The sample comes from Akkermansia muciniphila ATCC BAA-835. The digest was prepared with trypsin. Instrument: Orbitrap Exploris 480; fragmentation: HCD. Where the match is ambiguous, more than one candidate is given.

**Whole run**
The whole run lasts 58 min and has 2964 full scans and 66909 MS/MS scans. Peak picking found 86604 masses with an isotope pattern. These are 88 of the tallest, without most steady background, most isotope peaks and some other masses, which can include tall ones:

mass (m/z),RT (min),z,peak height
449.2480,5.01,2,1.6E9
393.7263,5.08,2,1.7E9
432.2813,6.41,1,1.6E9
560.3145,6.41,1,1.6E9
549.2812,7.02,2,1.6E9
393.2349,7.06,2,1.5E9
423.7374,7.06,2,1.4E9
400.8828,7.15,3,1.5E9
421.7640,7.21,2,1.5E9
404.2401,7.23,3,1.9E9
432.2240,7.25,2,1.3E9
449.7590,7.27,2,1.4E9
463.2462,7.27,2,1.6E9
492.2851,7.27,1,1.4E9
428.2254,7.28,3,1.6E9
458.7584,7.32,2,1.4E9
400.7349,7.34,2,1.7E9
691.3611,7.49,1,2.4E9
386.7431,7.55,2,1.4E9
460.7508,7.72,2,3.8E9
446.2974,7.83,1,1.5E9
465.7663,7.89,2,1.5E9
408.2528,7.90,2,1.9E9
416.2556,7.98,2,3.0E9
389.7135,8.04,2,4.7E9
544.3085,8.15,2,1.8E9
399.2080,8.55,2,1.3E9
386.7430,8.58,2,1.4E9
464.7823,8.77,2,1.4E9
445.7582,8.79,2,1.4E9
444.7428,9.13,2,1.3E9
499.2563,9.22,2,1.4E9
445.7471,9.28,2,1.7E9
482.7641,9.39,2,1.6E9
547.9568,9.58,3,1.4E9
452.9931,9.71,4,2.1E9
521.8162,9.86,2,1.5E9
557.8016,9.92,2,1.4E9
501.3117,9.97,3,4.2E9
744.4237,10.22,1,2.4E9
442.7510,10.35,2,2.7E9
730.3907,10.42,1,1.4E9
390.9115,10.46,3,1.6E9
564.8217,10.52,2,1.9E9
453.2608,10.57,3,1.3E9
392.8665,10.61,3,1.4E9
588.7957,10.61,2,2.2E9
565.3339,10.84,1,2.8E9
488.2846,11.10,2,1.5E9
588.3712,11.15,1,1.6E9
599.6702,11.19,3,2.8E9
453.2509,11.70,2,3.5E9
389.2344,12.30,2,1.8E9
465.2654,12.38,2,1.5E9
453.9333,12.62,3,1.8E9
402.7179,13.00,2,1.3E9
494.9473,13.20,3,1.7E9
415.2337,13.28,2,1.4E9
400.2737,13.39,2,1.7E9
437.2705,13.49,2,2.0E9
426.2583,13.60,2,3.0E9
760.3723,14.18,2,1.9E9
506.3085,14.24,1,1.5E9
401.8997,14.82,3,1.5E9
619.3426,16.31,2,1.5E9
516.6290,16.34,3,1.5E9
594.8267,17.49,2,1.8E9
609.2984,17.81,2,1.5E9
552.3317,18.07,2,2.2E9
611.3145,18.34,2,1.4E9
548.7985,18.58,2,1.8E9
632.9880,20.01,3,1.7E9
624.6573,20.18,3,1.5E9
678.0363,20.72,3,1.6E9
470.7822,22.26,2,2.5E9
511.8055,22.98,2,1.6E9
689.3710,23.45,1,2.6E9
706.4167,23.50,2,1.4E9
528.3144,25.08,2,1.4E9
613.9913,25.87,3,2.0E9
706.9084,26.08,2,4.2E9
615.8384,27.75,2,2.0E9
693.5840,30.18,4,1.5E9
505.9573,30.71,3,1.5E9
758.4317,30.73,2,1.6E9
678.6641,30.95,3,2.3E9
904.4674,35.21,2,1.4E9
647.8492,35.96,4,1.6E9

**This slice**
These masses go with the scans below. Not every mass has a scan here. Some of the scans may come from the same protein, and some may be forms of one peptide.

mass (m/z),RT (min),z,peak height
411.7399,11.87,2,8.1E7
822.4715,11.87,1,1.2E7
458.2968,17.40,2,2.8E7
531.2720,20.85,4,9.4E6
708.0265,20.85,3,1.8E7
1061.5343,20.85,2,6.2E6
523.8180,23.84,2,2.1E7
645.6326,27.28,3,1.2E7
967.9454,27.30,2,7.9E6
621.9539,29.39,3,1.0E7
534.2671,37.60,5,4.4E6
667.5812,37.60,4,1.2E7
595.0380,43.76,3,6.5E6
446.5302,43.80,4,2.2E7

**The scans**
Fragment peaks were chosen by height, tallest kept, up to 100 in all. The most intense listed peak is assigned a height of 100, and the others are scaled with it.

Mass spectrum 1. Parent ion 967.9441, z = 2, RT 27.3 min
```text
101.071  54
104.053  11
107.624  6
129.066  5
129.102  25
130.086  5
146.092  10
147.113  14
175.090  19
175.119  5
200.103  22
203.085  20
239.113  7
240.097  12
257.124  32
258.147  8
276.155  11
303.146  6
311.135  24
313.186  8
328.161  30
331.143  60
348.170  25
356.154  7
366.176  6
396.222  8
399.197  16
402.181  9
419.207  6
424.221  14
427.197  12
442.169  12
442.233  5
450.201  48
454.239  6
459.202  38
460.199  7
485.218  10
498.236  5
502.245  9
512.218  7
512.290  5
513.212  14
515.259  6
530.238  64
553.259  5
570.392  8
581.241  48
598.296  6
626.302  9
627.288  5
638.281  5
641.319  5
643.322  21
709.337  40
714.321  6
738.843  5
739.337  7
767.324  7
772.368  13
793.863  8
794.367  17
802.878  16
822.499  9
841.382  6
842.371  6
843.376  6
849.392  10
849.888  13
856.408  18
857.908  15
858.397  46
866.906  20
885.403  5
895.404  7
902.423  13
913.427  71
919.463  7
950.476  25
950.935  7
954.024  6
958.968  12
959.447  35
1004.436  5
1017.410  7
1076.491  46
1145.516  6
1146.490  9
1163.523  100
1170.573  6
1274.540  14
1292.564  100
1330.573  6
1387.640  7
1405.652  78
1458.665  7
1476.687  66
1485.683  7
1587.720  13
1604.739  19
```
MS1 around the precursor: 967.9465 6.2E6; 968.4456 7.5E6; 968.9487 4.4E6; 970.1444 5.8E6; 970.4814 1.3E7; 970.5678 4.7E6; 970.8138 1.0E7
Peaks accounted for:
ion	m/z
immonium Q	101.071
immonium M	104.053
y1-H2O	129.102
y1-NH3	130.086
y1	147.113
a2	175.090
AQ internal	200.103
b2	203.085
QQ internal	257.124
y2-H2O	258.147
y2	276.155
a3	303.146
QAL internal	313.186
AQQ internal	328.161
b3	331.143
AQQA internal	399.197
QALE internal	442.233
y3	450.201
b4	459.202
a5	502.245
b5-NH3	513.212
b5	530.238
y4	581.241
b6-NH3	626.302
b6	643.322
y5	709.337
y12^2	738.843
b7	772.368
y13-H2O^2	793.863
y13-NH3^2	794.367
y13^2	802.878
b8-H2O	841.382
b8-NH3	842.371
y6	856.408
y14-H2O^2	857.908
y14-NH3^2	858.397
y14^2	866.906
y15^2	902.423
y7	913.427
y8	1076.491
y9-H2O	1145.516
y9-NH3	1146.490
y9	1163.523
y10	1292.564
y11-H2O	1387.640
y11	1405.652
y12-H2O	1458.665
y12	1476.687
b13	1485.683
y13-NH3	1587.720
y13	1604.739
Assignment: MAQQALESYGFKMC(+71.04)EK (confidence 90%)

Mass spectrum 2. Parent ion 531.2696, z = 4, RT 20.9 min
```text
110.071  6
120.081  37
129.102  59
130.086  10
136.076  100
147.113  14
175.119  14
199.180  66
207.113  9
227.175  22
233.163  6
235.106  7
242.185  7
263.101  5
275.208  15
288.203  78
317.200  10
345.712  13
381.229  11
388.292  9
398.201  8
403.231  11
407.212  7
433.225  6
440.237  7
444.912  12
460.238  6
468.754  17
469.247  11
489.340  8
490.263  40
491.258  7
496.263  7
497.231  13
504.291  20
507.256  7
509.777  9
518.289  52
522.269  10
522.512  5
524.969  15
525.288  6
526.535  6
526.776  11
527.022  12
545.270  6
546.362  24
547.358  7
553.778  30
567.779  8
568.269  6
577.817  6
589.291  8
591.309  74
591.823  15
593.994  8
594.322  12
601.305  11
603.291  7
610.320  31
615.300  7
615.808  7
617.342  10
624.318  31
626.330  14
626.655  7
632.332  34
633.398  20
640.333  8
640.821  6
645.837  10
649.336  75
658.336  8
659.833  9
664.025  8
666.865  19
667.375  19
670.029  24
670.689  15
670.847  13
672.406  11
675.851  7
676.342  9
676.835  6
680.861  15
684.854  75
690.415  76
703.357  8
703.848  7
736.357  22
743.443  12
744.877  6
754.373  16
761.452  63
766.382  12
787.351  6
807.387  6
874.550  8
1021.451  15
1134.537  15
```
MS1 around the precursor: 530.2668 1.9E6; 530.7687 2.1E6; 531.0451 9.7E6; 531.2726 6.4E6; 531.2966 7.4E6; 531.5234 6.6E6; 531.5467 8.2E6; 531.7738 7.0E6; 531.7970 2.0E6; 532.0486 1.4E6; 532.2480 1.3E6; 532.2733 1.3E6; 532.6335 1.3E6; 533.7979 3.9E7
Peaks accounted for:
ion	m/z
immonium H	110.071
immonium F	120.081
immonium Y	136.076
y1	175.119
AY-CO internal	207.113
AY internal	235.106
FD internal	263.101
y2	288.203
y3	403.231
b11^3	433.225
b8-NH3^2	460.238
b8^2	468.754
y4	490.263
b9-NH3^2	509.777
b9^2	518.289
y5	591.309
b10^2	591.823
b11-H2O^2	640.333
b11-NH3^2	640.821
b11^2	649.336
b12-H2O^2	675.851
b12-NH3^2	676.342
b12^2	684.854
y6-H2O	736.357
y6	754.373
b13^2	766.382
Assignment: IRKTHNEGVFDAYTSDIR (confidence 90%)
Looks chimeric with: LLDEREKESFLAGSGTLKK [z=4] - y1 147.113, b2 227.175, y2 275.208, y3 388.292, y4 489.340, y5 546.362, y7 690.415, y8 761.452

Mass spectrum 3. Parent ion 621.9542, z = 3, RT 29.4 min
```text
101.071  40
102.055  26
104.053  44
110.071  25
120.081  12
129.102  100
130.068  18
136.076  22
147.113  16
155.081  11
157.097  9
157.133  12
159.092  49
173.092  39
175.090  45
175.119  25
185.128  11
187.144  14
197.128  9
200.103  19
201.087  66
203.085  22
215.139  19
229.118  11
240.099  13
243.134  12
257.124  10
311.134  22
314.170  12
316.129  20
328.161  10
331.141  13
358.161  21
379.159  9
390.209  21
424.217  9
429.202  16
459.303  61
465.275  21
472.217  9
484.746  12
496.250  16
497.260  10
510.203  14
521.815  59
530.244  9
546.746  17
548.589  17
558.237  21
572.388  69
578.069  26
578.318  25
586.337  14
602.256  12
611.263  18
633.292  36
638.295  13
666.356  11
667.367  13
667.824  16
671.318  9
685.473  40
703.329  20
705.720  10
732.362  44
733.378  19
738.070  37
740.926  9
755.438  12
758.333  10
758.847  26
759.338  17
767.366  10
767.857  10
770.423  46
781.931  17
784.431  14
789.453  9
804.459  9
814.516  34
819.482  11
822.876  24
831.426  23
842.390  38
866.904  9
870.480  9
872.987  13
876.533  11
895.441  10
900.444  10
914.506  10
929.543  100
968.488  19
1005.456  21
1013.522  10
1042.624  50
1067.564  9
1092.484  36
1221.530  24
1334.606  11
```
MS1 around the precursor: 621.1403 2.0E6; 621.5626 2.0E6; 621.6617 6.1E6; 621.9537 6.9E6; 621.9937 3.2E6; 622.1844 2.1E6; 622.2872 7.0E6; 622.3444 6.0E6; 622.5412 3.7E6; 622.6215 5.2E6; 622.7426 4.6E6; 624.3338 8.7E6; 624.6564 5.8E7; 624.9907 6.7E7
Against scan 1, the neutral mass is about 71.03 Da lighter. Shared peaks include that scan's b2, b3, b5 and y1. Shifted by that mass: that scan's y3 to 379.159, y4 to 510.203, y5 to 638.295, y7 to 842.390, y8 to 1005.456.
Peaks accounted for:
ion	m/z
immonium Q	101.071
immonium E	102.055
immonium M	104.053
immonium F	120.081
y1-H2O	129.102
y2-NH3^2	130.068
immonium Y	136.076
y1	147.113
a2	175.090
b2	203.085
y5-NH3^2	311.134
AQQ internal	328.161
b3	331.141
y3	379.159
y4	510.203
b5	530.244
y9^2	546.746
y10-H2O^2	602.256
y10^2	611.263
y5	638.295
y12^2	703.329
y13-NH3^2	758.847
y13^2	767.366
y14-NH3^2	822.876
y7	842.390
y15^2	866.904
y8	1005.456
y9	1092.484
y10	1221.530
y11	1334.606
Assignment: MAQQALESYGFKMCEK (confidence 99%)
Looks chimeric with: AEIDEILGKVR [z=2] - y1 175.119, b2 201.087, b3 314.170, y4 459.303, b5 558.237, y5 572.388, y6 685.473, y7 814.516, y8 929.543, y9 1042.624

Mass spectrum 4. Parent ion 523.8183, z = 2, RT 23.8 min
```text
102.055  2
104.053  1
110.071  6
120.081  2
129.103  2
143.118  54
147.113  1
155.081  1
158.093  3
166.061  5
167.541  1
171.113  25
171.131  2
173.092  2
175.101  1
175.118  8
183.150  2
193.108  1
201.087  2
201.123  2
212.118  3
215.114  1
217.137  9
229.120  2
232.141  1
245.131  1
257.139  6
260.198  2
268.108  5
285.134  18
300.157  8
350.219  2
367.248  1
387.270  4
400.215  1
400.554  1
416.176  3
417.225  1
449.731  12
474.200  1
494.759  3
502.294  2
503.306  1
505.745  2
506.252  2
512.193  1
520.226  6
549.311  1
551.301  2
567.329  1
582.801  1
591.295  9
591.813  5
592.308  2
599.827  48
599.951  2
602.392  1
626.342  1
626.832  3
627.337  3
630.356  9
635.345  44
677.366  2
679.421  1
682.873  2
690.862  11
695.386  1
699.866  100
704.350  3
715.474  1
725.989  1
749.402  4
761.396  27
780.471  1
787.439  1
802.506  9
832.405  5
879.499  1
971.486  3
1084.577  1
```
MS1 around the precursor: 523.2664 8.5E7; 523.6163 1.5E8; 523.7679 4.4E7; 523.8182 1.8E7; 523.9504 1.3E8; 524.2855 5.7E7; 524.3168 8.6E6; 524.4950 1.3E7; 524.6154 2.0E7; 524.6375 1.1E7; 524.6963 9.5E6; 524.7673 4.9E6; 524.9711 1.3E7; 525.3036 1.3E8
Peaks accounted for:
ion	m/z
immonium M	104.053
y1-H2O	129.103
y1	147.113
a2	217.137
b2	245.131
y2	260.198
y5	602.392
y6	715.474
b7	787.439
y7	802.506
Assignment: MISIVKDLK (confidence 90%)
Looks chimeric with: FHMQDVLR [z=2] - y1 175.118, b2 285.134, y3 387.270, b3 416.176, y5 630.356, y6 761.396

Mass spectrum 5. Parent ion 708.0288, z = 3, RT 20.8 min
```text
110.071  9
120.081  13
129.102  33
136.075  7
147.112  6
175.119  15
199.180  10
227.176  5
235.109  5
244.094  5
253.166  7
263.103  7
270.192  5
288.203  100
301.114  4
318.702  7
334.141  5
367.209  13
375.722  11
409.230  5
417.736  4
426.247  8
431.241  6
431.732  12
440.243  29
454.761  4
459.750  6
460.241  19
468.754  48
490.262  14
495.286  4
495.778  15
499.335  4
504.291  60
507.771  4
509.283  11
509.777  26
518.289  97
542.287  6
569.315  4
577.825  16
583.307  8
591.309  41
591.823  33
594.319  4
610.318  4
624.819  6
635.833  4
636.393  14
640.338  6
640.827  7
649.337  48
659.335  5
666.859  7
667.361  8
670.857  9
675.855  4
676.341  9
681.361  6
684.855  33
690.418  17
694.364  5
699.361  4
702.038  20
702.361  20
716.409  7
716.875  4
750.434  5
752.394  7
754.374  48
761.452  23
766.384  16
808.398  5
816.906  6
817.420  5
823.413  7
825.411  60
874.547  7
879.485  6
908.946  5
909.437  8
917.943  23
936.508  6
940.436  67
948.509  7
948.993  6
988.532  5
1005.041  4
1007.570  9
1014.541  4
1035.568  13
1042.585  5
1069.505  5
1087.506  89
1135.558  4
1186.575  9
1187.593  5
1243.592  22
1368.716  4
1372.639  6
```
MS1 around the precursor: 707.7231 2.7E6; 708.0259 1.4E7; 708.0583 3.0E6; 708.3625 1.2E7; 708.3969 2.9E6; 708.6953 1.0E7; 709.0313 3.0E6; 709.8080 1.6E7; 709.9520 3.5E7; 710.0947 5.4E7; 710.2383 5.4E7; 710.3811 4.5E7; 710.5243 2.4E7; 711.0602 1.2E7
Same neutral mass as scan 2, in a different charge state and at about the same time. The peaks in common include that scan's b11^2, b12^2, b13^2, y1, y2, y4, y5 and y6.
Peaks accounted for:
ion	m/z
immonium H	110.071
immonium F	120.081
immonium Y	136.075
y1	175.119
AY internal	235.109
NE internal	244.094
b2-NH3	253.166
FD internal	263.103
b2	270.192
y2	288.203
NEG internal	301.114
b5^2	318.702
FDA internal	334.141
b6-NH3^2	367.209
b6^2	375.722
b7-H2O^2	431.241
b7-NH3^2	431.732
b7^2	440.243
b8-H2O^2	459.750
b8-NH3^2	460.241
b8^2	468.754
y4	490.262
b4	499.335
b9-H2O^2	509.283
b9-NH3^2	509.777
b9^2	518.289
b10-NH3^2	583.307
y5	591.309
b10^2	591.823
b5	636.393
b11-H2O^2	640.338
b11-NH3^2	640.827
b11^2	649.337
b12-H2O^2	675.855
b12-NH3^2	676.341
b12^2	684.855
b6	750.434
y6	754.374
b13^2	766.384
b14^2	816.906
y7	825.411
b7	879.485
b16^2	917.943
b8	936.508
y8	940.436
a9	1007.570
b9	1035.568
y9-H2O	1069.505
y9	1087.506
y10	1186.575
y11	1243.592
y12	1372.639
Assignment: IRKTHNEGVFDAYTSDIR (confidence 99%)

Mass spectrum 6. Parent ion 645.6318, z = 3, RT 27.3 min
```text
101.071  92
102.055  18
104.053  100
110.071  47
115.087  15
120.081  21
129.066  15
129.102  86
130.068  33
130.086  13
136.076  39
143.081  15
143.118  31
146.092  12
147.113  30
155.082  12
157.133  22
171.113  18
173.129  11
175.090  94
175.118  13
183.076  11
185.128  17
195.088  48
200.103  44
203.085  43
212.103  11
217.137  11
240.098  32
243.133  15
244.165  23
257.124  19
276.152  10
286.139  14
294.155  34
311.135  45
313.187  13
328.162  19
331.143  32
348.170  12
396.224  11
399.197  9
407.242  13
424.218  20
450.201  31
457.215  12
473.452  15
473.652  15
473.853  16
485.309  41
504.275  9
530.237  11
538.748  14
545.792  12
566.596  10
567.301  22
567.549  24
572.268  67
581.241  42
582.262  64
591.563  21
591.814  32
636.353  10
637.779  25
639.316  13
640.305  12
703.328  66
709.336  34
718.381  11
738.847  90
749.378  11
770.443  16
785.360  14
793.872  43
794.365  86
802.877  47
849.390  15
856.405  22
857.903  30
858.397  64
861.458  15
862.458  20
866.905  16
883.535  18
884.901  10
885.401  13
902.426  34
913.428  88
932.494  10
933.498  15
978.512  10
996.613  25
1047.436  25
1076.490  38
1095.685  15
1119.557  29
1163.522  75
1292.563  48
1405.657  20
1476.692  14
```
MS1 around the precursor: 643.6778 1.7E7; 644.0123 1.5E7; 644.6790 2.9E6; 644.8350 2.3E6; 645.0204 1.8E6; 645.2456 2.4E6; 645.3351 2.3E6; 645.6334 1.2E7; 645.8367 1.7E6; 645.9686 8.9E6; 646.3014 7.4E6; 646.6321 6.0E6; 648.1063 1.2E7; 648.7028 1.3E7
Same neutral mass as scan 1, at another charge and at about the same time. The peaks in common include that scan's y9, y10, y11, y12, y12^2, y13^2, y14^2 and y15^2.
Peaks accounted for:
ion	m/z
immonium Q	101.071
immonium E	102.055
immonium M	104.053
immonium F	120.081
y1-H2O	129.102
y2-NH3^2	130.068
y1-NH3	130.086
immonium Y	136.076
y1	147.113
AL-CO internal	157.133
a2	175.090
AL internal	185.128
AQ internal	200.103
b2	203.085
LE internal	243.133
QQ internal	257.124
y2	276.152
QAL internal	313.187
AQQ internal	328.162
b3	331.143
AQQA internal	399.197
y3	450.201
y7^2	457.215
b5	530.237
y8^2	538.748
y4	581.241
y9^2	582.262
y10-H2O^2	637.779
y11^2	703.328
y5	709.336
y12^2	738.847
y13-H2O^2	793.872
y13-NH3^2	794.365
y13^2	802.877
y6	856.405
y14-H2O^2	857.903
y14-NH3^2	858.397
y14^2	866.905
y15^2	902.426
y7	913.428
y8	1076.490
y9	1163.522
y10	1292.563
y11	1405.657
y12	1476.692
Assignment: MAQQALESYGFKMC(+71.04)EK (confidence 90%)

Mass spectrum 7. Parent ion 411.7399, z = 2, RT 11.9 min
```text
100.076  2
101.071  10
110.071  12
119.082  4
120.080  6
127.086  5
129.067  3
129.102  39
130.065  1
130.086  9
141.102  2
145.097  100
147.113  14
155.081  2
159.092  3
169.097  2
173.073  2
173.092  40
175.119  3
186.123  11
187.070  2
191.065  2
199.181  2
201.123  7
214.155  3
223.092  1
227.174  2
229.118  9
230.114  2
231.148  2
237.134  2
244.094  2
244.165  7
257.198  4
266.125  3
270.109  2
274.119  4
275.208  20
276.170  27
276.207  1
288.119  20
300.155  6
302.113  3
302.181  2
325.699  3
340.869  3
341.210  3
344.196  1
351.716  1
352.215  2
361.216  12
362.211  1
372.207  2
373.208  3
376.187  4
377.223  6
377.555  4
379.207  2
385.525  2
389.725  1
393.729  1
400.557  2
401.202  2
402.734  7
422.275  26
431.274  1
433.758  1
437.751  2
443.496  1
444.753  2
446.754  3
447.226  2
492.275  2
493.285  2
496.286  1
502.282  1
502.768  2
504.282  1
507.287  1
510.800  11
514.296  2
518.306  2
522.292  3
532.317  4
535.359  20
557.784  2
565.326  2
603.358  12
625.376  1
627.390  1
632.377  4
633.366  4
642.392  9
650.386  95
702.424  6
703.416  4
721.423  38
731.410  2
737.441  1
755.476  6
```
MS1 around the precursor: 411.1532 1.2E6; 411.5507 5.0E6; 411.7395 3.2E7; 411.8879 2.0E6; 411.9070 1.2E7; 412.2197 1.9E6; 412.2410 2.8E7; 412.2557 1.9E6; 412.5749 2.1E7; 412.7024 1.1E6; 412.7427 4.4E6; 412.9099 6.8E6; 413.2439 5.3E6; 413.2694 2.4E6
Peaks accounted for:
ion	m/z
immonium F	120.080
y1-H2O	129.102
y1-NH3	130.086
a2	145.097
y1	147.113
b2-H2O	155.081
b2	173.092
AD internal	187.070
DI-CO internal	201.123
DI internal	229.118
y2-H2O	257.198
b3-H2O	270.109
y2	275.208
FK internal	276.170
b3	288.119
ADI internal	300.155
y5^2	325.699
y6^2	361.216
a4	373.208
DIF internal	376.187
b4	401.202
precursor-H2O^2	402.734
y3	422.275
ADIF internal	447.226
DIFK internal	504.282
y4	535.359
y5-H2O	632.377
y5-NH3	633.366
y5	650.386
y6-H2O	703.416
y6	721.423
Assignment: TADIFKK (confidence 99%)
Looks chimeric with: TQDWVATQKR [z=3] - y1 175.119, b2 230.114, y3 431.274, y4 532.317, y5 603.358, y6 702.424

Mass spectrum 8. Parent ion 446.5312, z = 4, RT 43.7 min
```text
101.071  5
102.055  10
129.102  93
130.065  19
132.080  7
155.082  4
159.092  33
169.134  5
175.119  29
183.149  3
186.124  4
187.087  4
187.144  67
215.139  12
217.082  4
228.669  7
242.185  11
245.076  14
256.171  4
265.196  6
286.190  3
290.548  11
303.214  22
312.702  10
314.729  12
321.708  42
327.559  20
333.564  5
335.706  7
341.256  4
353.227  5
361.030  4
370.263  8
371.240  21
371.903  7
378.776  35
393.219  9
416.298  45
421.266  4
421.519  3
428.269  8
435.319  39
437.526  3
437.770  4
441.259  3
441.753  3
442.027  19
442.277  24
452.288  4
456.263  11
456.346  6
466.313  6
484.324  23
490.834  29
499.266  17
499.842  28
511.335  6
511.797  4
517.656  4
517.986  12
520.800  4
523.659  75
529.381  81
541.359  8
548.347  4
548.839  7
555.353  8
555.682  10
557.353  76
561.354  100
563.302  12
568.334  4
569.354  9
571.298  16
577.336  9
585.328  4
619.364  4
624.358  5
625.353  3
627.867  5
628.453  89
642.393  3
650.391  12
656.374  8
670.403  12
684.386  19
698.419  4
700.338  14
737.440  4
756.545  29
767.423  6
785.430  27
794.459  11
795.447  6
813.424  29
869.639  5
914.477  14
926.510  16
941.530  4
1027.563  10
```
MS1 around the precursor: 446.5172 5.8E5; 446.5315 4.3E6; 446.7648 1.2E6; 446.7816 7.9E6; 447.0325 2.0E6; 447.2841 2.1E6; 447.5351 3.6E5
Peaks accounted for:
ion	m/z
immonium E	102.055
immonium W	159.092
y1	175.119
b3^2	186.124
a2	187.144
b2	215.139
DE-CO internal	217.082
LK internal	242.185
DE internal	245.076
y4^2	265.196
y2-NH3	286.190
y7^3	290.548
y2	303.214
y5^2	314.729
y8^3	333.564
b5^2	335.706
LKV internal	341.256
b3-H2O	353.227
y6-NH3^2	370.263
b3	371.240
y9^3	371.903
y6^2	378.776
b6^2	393.219
y3	416.298
y13^4	421.266
y13^4 M+1	421.519
y7^2	435.319
precursor-H2O^4	442.027
precursor-NH3^4	442.277
b4-H2O	466.313
b4	484.324
y8-H2O^2	490.834
y8^2	499.842
y12^3	523.659
y4	529.381
y9-H2O^2	548.347
y9-NH3^2	548.839
y9^2	557.353
y13^3	561.354
LRLW internal	569.354
RLWD internal	571.298
b10^2	627.867
y5	628.453
y10^2	650.391
b5	670.403
y11-NH3^2	698.419
y6	756.545
b6-H2O	767.423
b6	785.430
b7	914.477
b8	1027.563
Assignment: TLRLWDELKVLLKR (confidence 99%)

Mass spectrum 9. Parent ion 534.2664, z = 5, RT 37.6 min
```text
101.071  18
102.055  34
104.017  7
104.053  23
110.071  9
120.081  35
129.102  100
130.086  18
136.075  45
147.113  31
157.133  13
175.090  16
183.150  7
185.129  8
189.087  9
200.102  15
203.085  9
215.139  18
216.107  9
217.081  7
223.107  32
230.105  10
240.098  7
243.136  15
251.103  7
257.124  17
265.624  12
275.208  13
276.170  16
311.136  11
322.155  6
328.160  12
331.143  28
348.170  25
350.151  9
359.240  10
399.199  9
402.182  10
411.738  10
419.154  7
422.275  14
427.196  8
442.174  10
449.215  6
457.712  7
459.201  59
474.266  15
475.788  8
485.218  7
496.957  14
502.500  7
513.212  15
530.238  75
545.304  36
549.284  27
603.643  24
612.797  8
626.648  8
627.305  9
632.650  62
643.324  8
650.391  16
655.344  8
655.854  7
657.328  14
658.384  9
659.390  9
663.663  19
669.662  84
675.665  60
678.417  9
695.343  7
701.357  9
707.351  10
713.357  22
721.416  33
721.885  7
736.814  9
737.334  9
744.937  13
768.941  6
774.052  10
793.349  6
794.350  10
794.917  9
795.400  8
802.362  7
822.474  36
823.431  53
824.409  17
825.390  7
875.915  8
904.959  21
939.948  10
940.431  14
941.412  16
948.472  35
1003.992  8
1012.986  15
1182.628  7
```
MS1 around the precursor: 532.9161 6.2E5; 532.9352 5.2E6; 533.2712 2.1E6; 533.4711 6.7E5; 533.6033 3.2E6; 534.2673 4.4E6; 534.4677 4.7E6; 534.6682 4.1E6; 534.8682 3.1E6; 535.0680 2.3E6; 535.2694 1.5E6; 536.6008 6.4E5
Compared with scan 3, the neutral mass is about 803.45 Da heavier. The peaks in common include that scan's b2, b3, b5 and y1. Shifted by that mass, divided by the ion's charge: scan 3's y3 to 1182.628 (y10 here), y9^2 to 948.472 (y16^2 here), y10^2 to 1012.986 (y17^2 here).
Peaks accounted for:
ion	m/z
immonium Q	101.071
immonium E	102.055
immonium M	104.053
immonium F	120.081
y1-H2O	129.102
y1-NH3	130.086
immonium Y	136.075
y1	147.113
AL-CO internal	157.133
a2	175.090
AL internal	185.129
ES-CO internal	189.087
AQ internal	200.102
b2	203.085
LE-CO internal	215.139
ES internal	217.081
SY-CO internal	223.107
LE internal	243.136
SY internal	251.103
QQ internal	257.124
y2	275.208
FK internal	276.170
AQQ internal	328.160
b3	331.143
AQQA internal	399.199
y7^2	411.738
y3	422.275
b4-NH3	442.174
b4	459.201
y8^2	475.788
b5-NH3	513.212
b5	530.238
y14^3	549.284
y15^3	603.643
y16^3	632.650
b6	643.324
y5	650.391
y11^2	657.328
y17^3	675.665
y18^3	713.357
y6	721.416
y13^2	794.917
y7	822.474
y14^2	823.431
y15^2	904.959
y16-NH3^2	939.948
y16^2	948.472
y17-H2O^2	1003.992
y17^2	1012.986
y10	1182.628
Assignment: MAQQALESYGFKMCEKTADIFKK (confidence 99%)

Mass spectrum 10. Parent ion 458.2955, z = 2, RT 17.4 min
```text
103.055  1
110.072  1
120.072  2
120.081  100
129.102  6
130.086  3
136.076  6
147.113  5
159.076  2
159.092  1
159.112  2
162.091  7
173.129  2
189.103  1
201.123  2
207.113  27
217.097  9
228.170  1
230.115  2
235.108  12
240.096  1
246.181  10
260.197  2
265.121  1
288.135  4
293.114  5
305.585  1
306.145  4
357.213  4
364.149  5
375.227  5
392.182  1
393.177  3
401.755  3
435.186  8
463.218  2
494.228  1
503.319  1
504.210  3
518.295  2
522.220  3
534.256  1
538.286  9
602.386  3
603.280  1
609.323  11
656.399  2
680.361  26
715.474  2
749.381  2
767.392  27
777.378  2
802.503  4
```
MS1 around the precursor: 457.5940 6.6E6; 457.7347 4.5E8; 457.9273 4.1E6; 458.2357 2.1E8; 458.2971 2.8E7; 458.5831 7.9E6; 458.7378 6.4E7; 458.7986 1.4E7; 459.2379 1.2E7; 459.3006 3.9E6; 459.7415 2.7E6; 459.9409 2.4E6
Relative to scan 4, this peptide measures about 131.05 Da lighter. Recurring here: that scan's y1, y2, y5, y6 and y7. Moved by the same mass: that scan's b7 to 656.399 (b6 here).
Peaks accounted for:
ion	m/z
y1-H2O	129.102
y1-NH3	130.086
y1	147.113
a2	173.129
b2	201.123
y2	260.197
y3-H2O	357.213
y3	375.227
y7^2	401.755
y4	503.319
y5	602.386
b6	656.399
y6	715.474
y7	802.503
Assignment: ISIVKDLK (confidence 90%)
Looks chimeric with: FSAAYEVK [z=2] - b2 235.108, y2 246.181, b3 306.145, y4 538.286, y5 609.323, y6 680.361, y7 767.392

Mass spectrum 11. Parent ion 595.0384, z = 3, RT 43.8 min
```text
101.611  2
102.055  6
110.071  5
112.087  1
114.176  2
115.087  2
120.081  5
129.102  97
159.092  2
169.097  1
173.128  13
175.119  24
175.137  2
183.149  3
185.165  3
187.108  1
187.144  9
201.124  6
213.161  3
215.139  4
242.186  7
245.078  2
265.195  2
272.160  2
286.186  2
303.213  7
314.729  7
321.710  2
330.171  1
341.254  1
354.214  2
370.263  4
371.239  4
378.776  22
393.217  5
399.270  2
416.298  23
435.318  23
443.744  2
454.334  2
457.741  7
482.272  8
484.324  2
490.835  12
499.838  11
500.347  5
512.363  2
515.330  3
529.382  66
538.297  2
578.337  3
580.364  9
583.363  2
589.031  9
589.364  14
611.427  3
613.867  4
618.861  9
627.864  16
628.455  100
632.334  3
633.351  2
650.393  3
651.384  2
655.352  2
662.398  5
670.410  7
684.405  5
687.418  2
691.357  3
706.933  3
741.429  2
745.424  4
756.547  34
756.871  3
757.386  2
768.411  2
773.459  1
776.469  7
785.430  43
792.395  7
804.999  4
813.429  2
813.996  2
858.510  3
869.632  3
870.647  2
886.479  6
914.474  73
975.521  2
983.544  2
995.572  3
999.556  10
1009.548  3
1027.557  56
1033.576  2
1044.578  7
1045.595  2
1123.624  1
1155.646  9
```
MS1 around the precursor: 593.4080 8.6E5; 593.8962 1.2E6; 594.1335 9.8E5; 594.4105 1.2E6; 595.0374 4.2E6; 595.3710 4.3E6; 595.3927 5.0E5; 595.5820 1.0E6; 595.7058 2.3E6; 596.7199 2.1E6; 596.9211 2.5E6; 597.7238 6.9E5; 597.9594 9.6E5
Same neutral mass as scan 8, at another charge and at about the same time. Shared peaks include scan 8's y4^2, y5, y5^2, y6, y6^2, y7^2, y8^2 and y10^2.
Peaks accounted for:
ion	m/z
immonium E	102.055
immonium R-NH3	112.087
immonium W	159.092
y1	175.119
VL-CO internal	185.165
a2	187.144
VL internal	213.161
b2	215.139
LK internal	242.186
DE internal	245.078
y4^2	265.195
y2-NH3	286.186
y2	303.213
y5^2	314.729
LKV internal	341.254
b3-NH3	354.214
y6-NH3^2	370.263
b3	371.239
y6^2	378.776
b6^2	393.217
y3-NH3	399.270
y3	416.298
y7^2	435.318
b7^2	457.741
b4	484.324
y8-H2O^2	490.835
y8^2	499.838
y4	529.382
precursor-H2O^3	589.031
precursor-NH3^3	589.364
y5-NH3	611.427
b10-H2O^2	618.861
b10^2	627.864
y5	628.455
y10^2	650.393
b5	670.410
b11^2	684.405
y11^2	706.933
y6	756.547
b6-NH3	768.411
y12-NH3^2	776.469
b6	785.430
b13^2	804.999
y7	869.632
a7	886.479
b7	914.474
a8	999.556
b8-H2O	1009.548
b8	1027.557
b9	1155.646
Assignment: TLRLWDELKVLLKR (confidence 99%)

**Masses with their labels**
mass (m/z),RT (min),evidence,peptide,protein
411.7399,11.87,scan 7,TADIFKK,Formate acetyltransferase (B2ULH7)
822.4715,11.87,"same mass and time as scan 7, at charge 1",TADIFKK,Formate acetyltransferase (B2ULH7)
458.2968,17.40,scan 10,ISIVKDLK,Formate acetyltransferase (B2ULH7)
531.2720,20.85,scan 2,IRKTHNEGVFDAYTSDIR,Formate acetyltransferase (B2ULH7)
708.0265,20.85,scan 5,IRKTHNEGVFDAYTSDIR,Formate acetyltransferase (B2ULH7)
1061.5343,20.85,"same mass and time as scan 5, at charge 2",IRKTHNEGVFDAYTSDIR,Formate acetyltransferase (B2ULH7)
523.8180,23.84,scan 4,MISIVKDLK,Formate acetyltransferase (B2ULH7)
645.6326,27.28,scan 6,MAQQALESYGFKMC(+71.04)EK,Formate acetyltransferase (B2ULH7)
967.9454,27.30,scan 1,MAQQALESYGFKMC(+71.04)EK,Formate acetyltransferase (B2ULH7)
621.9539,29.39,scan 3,MAQQALESYGFKMCEK,Formate acetyltransferase (B2ULH7)
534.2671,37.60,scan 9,MAQQALESYGFKMCEKTADIFKK,Formate acetyltransferase (B2ULH7)
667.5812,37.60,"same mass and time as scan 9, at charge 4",MAQQALESYGFKMCEKTADIFKK,Formate acetyltransferase (B2ULH7)
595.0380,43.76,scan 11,TLRLWDELKVLLKR,Formate acetyltransferase (B2ULH7)
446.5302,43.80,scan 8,TLRLWDELKVLLKR,Formate acetyltransferase (B2ULH7)

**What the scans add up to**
- Scans 1, 2, 3, 4, 5, 6, 7, 8, 9, 10 and 11: 7 peptides of Formate acetyltransferase (Amuc_1543, B2ULH7). These scans cover residues 1-9, 57-70 and 124-164 of its 755 residues.